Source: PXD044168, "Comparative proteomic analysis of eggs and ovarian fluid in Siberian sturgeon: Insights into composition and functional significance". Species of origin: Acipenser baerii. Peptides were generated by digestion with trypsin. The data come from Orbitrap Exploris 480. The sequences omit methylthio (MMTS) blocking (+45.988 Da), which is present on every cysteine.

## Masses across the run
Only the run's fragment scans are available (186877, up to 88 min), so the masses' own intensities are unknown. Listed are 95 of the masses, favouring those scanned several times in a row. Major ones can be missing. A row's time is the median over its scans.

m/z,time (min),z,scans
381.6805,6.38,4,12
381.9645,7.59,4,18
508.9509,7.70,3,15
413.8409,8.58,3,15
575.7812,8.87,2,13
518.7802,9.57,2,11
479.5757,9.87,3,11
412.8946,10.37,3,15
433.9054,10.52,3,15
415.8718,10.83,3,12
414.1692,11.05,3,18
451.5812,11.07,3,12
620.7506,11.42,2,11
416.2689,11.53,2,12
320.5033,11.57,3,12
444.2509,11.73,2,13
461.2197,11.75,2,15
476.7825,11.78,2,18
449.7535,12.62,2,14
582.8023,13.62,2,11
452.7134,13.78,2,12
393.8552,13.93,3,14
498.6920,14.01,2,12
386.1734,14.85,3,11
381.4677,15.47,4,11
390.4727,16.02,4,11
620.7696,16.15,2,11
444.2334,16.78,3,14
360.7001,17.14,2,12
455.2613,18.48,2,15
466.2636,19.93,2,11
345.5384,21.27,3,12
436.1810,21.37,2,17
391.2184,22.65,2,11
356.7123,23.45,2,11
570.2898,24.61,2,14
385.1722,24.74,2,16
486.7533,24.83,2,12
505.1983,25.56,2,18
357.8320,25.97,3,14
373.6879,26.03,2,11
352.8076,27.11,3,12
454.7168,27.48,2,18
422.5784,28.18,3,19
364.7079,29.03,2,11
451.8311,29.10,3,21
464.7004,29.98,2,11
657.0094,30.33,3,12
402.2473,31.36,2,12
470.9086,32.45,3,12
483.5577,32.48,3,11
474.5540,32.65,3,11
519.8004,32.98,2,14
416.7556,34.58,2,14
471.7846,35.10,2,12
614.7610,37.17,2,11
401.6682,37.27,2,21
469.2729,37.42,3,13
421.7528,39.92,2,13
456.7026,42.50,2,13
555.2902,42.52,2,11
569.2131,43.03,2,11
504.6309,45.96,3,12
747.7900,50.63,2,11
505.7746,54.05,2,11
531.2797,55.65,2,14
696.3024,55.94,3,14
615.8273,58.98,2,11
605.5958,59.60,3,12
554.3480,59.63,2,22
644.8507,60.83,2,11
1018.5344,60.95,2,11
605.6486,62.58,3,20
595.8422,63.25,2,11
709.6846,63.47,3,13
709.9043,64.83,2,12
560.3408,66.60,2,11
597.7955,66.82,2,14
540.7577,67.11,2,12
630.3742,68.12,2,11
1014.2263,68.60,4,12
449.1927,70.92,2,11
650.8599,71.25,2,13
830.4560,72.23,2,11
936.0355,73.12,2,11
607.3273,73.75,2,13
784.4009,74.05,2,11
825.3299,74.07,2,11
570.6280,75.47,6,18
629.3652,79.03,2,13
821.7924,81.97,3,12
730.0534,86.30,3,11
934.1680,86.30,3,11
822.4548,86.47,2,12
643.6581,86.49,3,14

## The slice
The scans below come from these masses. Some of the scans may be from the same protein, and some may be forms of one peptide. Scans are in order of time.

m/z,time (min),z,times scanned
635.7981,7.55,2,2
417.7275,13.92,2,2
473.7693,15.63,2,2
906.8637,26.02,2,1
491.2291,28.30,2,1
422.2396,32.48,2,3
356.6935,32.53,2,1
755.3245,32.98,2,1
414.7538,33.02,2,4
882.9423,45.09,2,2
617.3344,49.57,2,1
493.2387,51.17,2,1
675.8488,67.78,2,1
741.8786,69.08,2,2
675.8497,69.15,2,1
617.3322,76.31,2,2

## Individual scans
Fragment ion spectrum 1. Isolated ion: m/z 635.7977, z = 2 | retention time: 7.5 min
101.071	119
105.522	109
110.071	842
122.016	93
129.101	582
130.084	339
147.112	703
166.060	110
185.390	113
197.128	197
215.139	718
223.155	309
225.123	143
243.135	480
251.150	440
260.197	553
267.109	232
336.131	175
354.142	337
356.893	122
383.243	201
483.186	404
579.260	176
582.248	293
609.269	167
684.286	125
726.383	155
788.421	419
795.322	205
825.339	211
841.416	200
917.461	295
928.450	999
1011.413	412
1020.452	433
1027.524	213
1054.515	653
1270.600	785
What each peak is: 147.112 = y1 +K, 260.197 = y2 +L, 788.421 = y7, 917.461 = y8 +E, 1054.515 = y9 +H, 354.142 = b3 +SEH, 483.186 = b4 +E, 582.248 = b5 +V, 825.339 = b7 +QD, 1011.413 = b9 +AD, 129.101 = y1-H2O, 130.084 = y1-NH3, 336.131 = b3-H2O, 1270.600 = precursor, 267.109 = int(EH), 101.071 = imm(Q), 110.071 = imm(H)
Suggested sequence: SEHEVQDADLK
How sure: confident

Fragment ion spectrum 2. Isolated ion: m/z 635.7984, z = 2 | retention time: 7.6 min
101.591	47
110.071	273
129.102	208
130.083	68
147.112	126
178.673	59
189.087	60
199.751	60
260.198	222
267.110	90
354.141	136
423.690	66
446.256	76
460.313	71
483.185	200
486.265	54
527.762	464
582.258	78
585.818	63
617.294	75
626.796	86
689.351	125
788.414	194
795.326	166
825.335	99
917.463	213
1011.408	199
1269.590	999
The same precursor as scan 1 and at about the same time. The peaks in common include that scan's b4, b5, b7, b9, y1, y2, y7 and y8.
What each peak is: 147.112 = y1 +K, 260.198 = y2 +L, 446.256 = y4 +AD, 689.351 = y6 +QD, 788.414 = y7 +V, 917.463 = y8 +E, 527.762 = y9^2 +H, 354.141 = b3 +SEH, 483.185 = b4 +E, 582.258 = b5 +V, 825.335 = b7 +QD, 1011.408 = b9 +AD, 129.102 = y1-H2O, 189.087 = a2, 626.796 = precursor-H2O^2, 267.110 = int(EH), 110.071 = imm(H)
Suggested sequence: SEHEVQDADLK
How sure: confident

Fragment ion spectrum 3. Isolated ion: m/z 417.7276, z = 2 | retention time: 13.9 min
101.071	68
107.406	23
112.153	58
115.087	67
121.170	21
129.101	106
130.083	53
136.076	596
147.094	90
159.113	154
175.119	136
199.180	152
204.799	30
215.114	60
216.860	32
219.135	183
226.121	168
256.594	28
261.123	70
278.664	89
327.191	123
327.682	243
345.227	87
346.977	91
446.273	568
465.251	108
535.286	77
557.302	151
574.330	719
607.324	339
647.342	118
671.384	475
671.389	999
What each peak is: 175.119 = y1 +R, 345.227 = y3 +IG, 446.273 = y4 +T, 574.330 = y5 +Q, 671.384 = y6 +P, 261.123 = b2 +YP, 215.114 = y2-NH3, 557.302 = y5-NH3, 278.664 = y5-H2O^2, 327.191 = y6-H2O^2, 327.682 = y6-NH3^2, 101.071 = imm(Q), 136.076 = imm(Y)
Suggested sequence: YPQTIGR
How sure: confident

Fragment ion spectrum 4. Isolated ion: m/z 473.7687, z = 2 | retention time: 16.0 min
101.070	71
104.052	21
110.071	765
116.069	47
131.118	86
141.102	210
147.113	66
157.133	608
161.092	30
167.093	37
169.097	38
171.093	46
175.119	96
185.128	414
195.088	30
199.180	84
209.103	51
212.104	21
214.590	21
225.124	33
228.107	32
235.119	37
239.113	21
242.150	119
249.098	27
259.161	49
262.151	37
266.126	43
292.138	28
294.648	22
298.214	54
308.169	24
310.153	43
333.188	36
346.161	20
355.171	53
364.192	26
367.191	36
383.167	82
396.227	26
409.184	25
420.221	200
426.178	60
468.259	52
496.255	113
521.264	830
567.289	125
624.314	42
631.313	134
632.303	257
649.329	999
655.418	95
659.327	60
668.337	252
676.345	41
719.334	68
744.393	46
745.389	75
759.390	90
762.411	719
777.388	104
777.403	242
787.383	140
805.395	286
What each peak is: 175.119 = y1 +R, 262.151 = y2 +S, 333.188 = y3 +A, 420.221 = y4 +S, 521.264 = y5 +T, 649.329 = y6 +Q, 762.411 = y7 +L, 185.128 = b2 +AL, 298.214 = b3 +L, 631.313 = y6-H2O, 632.303 = y6-NH3, 744.393 = y7-H2O, 745.389 = y7-NH3, 157.133 = a2, 242.150 = int(LQ), 101.070 = imm(Q)
Suggested sequence: ALLQTSASR
How sure: confident

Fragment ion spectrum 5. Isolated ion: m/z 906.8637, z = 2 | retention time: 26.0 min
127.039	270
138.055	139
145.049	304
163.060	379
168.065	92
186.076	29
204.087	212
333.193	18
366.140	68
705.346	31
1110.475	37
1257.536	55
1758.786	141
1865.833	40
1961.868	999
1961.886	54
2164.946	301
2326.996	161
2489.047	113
What each peak is: nothing assigned
Suggested sequence: unknown

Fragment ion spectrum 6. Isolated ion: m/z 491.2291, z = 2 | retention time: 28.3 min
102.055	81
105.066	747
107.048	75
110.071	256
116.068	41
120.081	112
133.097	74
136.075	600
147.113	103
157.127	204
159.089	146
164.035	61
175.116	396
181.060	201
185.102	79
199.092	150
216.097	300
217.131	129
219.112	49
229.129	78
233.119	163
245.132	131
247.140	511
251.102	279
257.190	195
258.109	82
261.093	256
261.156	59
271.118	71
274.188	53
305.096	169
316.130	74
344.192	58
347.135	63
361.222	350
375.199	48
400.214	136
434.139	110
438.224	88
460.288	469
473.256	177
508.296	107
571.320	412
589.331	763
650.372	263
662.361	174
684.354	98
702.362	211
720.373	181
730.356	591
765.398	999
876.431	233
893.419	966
What each peak is: nothing assigned
Suggested sequence: unidentified

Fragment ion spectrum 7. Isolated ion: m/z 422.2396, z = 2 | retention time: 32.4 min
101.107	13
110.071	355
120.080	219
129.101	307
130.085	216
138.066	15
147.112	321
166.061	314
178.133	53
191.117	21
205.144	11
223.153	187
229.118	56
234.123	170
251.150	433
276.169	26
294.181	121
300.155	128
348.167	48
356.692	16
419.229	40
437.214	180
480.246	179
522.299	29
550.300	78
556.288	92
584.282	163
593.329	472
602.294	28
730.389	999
What each peak is: 147.112 = y1 +K, 593.329 = y5, 251.150 = b2 +HL, 437.214 = b4 +GE, 584.282 = b5 +F, 129.101 = y1-H2O, 130.085 = y1-NH3, 223.153 = a2, 556.288 = a5, 300.155 = int(LGE), 101.107 = imm(K), 110.071 = imm(H), 120.080 = imm(F)
Suggested sequence: HLGEFLK
How sure: probable

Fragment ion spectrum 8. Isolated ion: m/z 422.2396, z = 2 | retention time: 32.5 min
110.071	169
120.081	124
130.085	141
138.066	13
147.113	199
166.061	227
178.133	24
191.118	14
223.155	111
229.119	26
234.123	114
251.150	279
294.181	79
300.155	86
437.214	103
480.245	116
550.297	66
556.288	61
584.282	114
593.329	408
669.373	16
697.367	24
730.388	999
Same precursor as scan 7 and at about the same time. Recurring here: scan 7's b2, b4, b5, y1 and y5.
What each peak is: 147.113 = y1 +K, 593.329 = y5, 251.150 = b2 +HL, 437.214 = b4 +GE, 584.282 = b5 +F, 697.367 = b6 +L, 130.085 = y1-NH3, 223.155 = a2, 556.288 = a5, 669.373 = a6, 300.155 = int(LGE), 110.071 = imm(H), 120.081 = imm(F)
Suggested sequence: HLGEFLK
How sure: probable

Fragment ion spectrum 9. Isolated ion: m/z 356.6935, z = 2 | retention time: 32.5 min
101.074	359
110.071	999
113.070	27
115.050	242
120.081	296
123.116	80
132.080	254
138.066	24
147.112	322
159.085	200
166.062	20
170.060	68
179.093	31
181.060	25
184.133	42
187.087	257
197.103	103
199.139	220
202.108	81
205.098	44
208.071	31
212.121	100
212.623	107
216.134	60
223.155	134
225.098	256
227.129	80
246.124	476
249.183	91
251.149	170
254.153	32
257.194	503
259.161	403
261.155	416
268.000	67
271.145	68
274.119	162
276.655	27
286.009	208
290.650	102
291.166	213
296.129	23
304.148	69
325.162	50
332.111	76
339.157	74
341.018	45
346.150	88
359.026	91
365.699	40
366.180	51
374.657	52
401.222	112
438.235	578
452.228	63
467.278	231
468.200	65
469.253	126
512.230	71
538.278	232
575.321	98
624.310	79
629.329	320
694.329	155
What each peak is: nothing assigned
Suggested sequence: unassigned

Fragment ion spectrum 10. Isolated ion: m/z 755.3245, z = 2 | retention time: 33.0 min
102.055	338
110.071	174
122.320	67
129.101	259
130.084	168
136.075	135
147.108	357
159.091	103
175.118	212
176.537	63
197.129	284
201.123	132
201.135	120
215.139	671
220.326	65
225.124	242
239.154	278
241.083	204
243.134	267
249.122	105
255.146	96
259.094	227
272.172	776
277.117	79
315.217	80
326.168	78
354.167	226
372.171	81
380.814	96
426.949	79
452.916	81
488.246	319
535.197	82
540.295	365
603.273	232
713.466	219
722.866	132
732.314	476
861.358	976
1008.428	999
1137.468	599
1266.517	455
What each peak is: 175.118 = y1 +R, 272.172 = y2 +P, 488.246 = y4 +SE, 603.273 = y5 +D, 732.314 = y6 +E, 861.358 = y7 +E, 1008.428 = y8 +F, 1137.468 = y9 +E, 1266.517 = y10 +E, 243.134 = b2 +EL, 372.171 = b3 +E, 255.146 = y2-NH3, 225.124 = b2-H2O, 354.167 = b3-H2O, 102.055 = a1, 215.139 = a2, 241.083 = int(EE-H2O), 249.122 = int(EF-CO), 259.094 = int(EE), 277.117 = int(EF)
Suggested sequence: ELEEFEEDSEPR via the M+1 peak
How sure: confident

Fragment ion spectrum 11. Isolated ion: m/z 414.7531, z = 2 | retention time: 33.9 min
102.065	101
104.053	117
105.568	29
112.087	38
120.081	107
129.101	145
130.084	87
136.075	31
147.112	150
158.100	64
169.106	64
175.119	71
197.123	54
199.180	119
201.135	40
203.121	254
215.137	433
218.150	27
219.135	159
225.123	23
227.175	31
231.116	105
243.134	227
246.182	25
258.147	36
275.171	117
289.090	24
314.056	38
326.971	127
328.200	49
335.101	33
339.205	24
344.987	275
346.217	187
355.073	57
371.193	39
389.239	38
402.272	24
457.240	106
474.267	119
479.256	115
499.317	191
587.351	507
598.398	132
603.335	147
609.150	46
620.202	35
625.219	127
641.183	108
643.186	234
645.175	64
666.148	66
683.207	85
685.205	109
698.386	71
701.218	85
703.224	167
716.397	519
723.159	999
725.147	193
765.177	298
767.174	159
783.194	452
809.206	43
What each peak is: 147.112 = y1 +K, 402.272 = y4 +AAL, 499.317 = y5 +P, 598.398 = y6 +V, 231.116 = b2 +MV, 129.101 = y1-H2O, 130.084 = y1-NH3, 203.121 = a2, 104.053 = imm(M)
Suggested sequence: MVVPAALK
How sure: likely

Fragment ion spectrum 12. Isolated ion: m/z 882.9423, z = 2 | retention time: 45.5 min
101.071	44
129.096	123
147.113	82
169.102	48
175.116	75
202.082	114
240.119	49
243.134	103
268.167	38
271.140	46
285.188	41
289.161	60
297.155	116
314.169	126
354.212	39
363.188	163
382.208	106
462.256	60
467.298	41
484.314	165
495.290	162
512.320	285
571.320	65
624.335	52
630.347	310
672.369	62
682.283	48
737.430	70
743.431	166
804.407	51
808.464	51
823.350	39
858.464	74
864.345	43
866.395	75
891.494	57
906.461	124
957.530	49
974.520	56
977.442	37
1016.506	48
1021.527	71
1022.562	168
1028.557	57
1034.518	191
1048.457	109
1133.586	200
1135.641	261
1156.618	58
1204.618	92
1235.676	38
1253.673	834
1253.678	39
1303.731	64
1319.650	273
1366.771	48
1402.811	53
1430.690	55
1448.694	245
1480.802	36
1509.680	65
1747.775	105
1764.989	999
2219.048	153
What each peak is: nothing assigned
Suggested sequence: no peptide assigned

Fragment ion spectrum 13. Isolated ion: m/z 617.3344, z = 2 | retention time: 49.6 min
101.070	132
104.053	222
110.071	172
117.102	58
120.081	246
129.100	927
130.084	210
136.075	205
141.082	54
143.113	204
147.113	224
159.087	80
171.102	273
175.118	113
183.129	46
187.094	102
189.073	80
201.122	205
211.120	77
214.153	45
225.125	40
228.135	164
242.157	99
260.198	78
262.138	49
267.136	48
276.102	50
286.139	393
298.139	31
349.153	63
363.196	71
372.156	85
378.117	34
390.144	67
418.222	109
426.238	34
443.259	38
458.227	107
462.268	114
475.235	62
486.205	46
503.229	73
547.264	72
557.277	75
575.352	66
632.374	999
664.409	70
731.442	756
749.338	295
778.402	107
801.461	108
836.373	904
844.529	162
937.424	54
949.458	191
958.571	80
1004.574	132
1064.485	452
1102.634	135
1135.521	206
What each peak is: 175.118 = y1 +R, 363.196 = y3 +TS, 462.268 = y4 +V, 575.352 = y5 +I, 632.374 = y6 +G, 731.442 = y7 +V, 844.529 = y8 +L, 958.571 = y9 +N, 1102.634 = y11 +GS, 276.102 = b3 +MGS, 390.144 = b4 +N, 503.229 = b5 +L, 486.205 = b5-NH3, 475.235 = a5, 104.053 = imm(M)
Suggested sequence: MGSNLVGIVTSR
How sure: confident
Another precursor seems to contribute: VADISMAEWGR (2+, m/z 617.80): 286.139 = b3, 418.222 = y3, 547.264 = y4, 749.338 = y6, 836.373 = y7, 949.458 = y8, 1064.485 = y9, 1135.521 = y10

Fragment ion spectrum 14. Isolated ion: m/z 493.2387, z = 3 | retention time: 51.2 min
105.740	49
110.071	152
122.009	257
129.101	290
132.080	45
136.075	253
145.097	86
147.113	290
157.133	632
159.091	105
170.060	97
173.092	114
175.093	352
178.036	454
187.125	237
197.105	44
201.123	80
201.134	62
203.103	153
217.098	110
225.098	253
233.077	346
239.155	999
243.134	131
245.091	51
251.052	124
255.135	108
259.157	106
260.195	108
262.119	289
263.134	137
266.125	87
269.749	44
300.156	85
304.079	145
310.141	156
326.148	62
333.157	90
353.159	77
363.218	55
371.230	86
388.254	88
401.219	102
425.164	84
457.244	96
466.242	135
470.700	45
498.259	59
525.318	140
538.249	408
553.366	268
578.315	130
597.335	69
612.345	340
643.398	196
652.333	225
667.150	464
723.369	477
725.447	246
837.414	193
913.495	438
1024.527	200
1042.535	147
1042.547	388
What each peak is: 147.113 = y1 +K, 260.195 = y2 +L, 388.254 = y3 +Q, 525.318 = y4 +H, 612.345 = y5 +S, 363.218 = y6^2 +L, 913.495 = y8 +GM, 457.244 = y8^2, 1042.535 = y9 +E, 578.315 = y10^2 +I, 251.052 = b2 +CT, 129.101 = y1-H2O, 371.230 = y3-NH3, 1024.527 = y9-H2O, 304.079 = b3-H2O, 122.009 = a1, 300.156 = int(IEG), 353.159 = int(SHQ), 466.242 = int(LSHQ), 110.071 = imm(H)
Suggested sequence: CTAIEGMLSHQLK via the M+1 peak
How sure: confident

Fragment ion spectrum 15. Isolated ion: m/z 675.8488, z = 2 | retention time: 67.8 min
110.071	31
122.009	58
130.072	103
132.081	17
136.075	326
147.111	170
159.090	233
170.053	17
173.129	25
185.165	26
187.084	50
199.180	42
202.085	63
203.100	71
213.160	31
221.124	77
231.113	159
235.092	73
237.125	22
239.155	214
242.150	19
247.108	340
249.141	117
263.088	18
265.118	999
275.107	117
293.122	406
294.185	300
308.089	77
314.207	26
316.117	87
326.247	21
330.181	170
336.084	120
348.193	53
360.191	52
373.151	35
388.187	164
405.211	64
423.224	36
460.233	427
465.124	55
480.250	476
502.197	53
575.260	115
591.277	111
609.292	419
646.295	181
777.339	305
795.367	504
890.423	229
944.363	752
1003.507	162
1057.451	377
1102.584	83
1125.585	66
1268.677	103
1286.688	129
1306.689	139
What each peak is: 460.233 = y4, 575.260 = y5 +N[+0.9840], 646.295 = y6 +A, 777.339 = y7 +M, 890.423 = y8 +L, 1003.507 = y9 +L, 1102.584 = y10 +V, 348.193 = b3 +FTV, 231.113 = b2-H2O, 330.181 = b3-H2O
Suggested sequence: FTVLLMAN[+0.9840]GPMR
How sure: confident

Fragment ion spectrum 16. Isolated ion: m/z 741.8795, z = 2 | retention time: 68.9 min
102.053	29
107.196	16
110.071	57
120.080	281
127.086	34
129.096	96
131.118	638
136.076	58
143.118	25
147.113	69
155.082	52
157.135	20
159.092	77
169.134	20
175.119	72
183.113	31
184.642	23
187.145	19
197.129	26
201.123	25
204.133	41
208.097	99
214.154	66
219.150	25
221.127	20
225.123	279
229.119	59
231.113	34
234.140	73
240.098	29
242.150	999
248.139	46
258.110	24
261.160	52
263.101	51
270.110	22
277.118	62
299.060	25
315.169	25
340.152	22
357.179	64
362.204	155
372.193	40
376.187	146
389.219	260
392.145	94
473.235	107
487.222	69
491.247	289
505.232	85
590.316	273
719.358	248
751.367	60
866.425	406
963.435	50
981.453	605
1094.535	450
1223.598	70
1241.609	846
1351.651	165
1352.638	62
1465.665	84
What each peak is: 147.113 = y1 +K, 362.204 = y3 +QS, 491.247 = y4 +E, 590.316 = y5 +V, 719.358 = y6 +E, 866.425 = y7 +F, 981.453 = y8 +D, 1094.535 = y9 +L, 1241.609 = y10 +F, 242.150 = b2 +LQ, 389.219 = b3 +F, 473.235 = y4-H2O, 963.435 = y8-H2O, 1223.598 = y10-H2O, 1351.651 = y11-H2O, 1352.638 = y11-NH3, 225.123 = b2-NH3, 372.193 = b3-NH3, 214.154 = a2, 201.123 = int(LD-CO), 229.119 = int(LD), 240.098 = int(EQ-H2O), 258.110 = int(EQ), 261.160 = int(FL), 263.101 = int(DF), 277.118 = int(FE), 357.179 = int(VEQ), 376.187 = int(FLD), 392.145 = int(DFE), 505.232 = int(LDFE), 120.080 = imm(F)
Suggested sequence: LQFLDFEVEQSK
How sure: confident

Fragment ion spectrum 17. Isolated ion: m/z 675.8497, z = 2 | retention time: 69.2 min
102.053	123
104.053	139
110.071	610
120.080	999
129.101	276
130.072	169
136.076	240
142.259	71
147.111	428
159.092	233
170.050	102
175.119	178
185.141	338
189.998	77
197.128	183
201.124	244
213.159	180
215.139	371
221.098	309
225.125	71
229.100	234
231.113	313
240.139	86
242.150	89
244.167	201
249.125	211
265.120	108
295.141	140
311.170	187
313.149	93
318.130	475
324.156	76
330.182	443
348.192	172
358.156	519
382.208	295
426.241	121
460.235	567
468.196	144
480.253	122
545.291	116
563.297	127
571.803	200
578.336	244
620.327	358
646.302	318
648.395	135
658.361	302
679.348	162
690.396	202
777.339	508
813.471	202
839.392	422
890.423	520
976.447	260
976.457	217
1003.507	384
Same precursor as scan 15. The peaks in common include scan 15's b3, y4, y6, y7, y8 and y9.
What each peak is: 175.119 = y1 +R, 460.235 = y4 +GPM, 646.302 = y6 +AN[+0.9840], 777.339 = y7 +M, 890.423 = y8 +L, 1003.507 = y9 +L, 249.125 = b2 +FT, 348.192 = b3 +V, 231.113 = b2-H2O, 330.182 = b3-H2O, 104.053 = imm(M), 120.080 = imm(F)
Suggested sequence: FTVLLMAN[+0.9840]GPMR
How sure: confident

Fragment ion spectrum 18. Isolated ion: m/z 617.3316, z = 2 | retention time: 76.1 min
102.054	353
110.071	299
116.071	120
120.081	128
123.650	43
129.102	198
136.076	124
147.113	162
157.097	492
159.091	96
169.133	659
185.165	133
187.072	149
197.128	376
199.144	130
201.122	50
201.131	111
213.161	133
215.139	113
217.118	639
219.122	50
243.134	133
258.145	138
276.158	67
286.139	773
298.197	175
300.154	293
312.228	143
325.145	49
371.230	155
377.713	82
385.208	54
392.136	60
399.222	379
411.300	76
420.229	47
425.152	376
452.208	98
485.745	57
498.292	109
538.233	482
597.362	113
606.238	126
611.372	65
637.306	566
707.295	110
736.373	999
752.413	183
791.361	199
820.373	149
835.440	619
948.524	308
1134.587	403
What each peak is: 147.113 = y1 +K, 276.158 = y2 +E, 425.152 = y3 +C, 538.233 = y4 +L, 637.306 = y5 +V, 736.373 = y6 +V, 835.440 = y7 +V, 948.524 = y8 +L, 1134.587 = y10 +GE, 157.097 = b2 +VG, 286.139 = b3 +E, 399.222 = b4 +L, 498.292 = b5 +V, 597.362 = b6 +V, 129.102 = a2, 258.145 = a3, 371.230 = a4, 185.165 = int(LV-CO), 187.072 = int(GE), 199.144 = int(VV), 213.161 = int(LV), 215.139 = int(EL-CO), 243.134 = int(EL), 300.154 = int(GEL), 312.228 = int(LVV), 102.054 = imm(E)
Suggested sequence: VGELVVVLCEK
How sure: confident

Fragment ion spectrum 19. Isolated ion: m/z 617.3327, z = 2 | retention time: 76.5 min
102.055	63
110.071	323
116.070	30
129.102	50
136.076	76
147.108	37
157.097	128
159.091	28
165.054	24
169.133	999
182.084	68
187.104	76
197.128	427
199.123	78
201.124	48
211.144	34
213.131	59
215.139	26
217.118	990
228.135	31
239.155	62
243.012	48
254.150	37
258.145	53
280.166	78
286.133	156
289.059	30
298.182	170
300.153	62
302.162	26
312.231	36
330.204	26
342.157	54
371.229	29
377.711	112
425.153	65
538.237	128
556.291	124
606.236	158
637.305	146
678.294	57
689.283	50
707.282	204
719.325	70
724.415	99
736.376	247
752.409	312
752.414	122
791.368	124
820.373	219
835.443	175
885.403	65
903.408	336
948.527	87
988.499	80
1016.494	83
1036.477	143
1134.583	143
The same precursor as scan 18 and at about the same time. Recurring here: scan 18's b2, y3, y4, y5, y6, y7, y8 and y10.
What each peak is: 425.153 = y3 +CEK, 538.237 = y4 +L, 637.305 = y5 +V, 736.376 = y6 +V, 835.443 = y7 +V, 948.527 = y8 +L, 1134.583 = y10 +GE, 157.097 = b2 +VG, 129.102 = a2, 258.145 = a3, 102.055 = imm(E)
Suggested sequence: VGELVVVLCEK
How sure: confident

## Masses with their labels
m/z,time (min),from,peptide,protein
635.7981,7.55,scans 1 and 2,SEHEVQDADLK,Pa2g4
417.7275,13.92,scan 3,YPQTIGR,KxDL motif-containing protein 1 (A0A444U4S8)
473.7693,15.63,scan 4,ALLQTSASR,Pa2g4
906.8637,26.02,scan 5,not assigned,-
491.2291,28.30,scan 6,not assigned,-
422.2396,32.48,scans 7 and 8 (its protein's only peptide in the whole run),HLGEFLK,Headcase protein-like (A0A662Z0F4) (rests on one peptide)
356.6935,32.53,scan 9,not assigned,-
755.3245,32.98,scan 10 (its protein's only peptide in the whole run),ELEEFEEDSEPR via the M+1 peak,45 kDa calcium-binding protein (A0A444V787) (rests on one peptide)
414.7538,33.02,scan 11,MVVPAALK (uncertain),"Large ribosomal subunit protein uL13 (A0A662YLB7), if the peptide is right"
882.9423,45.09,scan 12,not assigned,-
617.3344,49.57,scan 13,MGSNLVGIVTSR,IMPDH
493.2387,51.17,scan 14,CTAIEGMLSHQLK via the M+1 peak,Pa2g4
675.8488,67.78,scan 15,FTVLLMAN[+0.9840]GPMR,Pa2g4
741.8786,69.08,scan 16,LQFLDFEVEQSK,KxDL motif-containing protein 1 (A0A444U4S8)
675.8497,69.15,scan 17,FTVLLMAN[+0.9840]GPMR,Pa2g4
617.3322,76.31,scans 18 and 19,VGELVVVLCEK,Pa2g4

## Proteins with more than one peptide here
- Scans 1, 2, 4, 14, 15, 17, 18 and 19: 5 peptides of Proliferation-associated protein 2G4 (Pa2g4, A0AAD8CHT9, Acipenser oxyrinchus). These scans cover residues 41-51, 179-191, 321-332 and 345-364 of its 394 residues.
- Scans 3 and 16: 2 peptides of KxDL motif-containing protein 1 (EOD39_2013, A0A444U4S8, Acipenser ruthenus). These scans cover residues 137-143 and 236-247 of its 716 residues.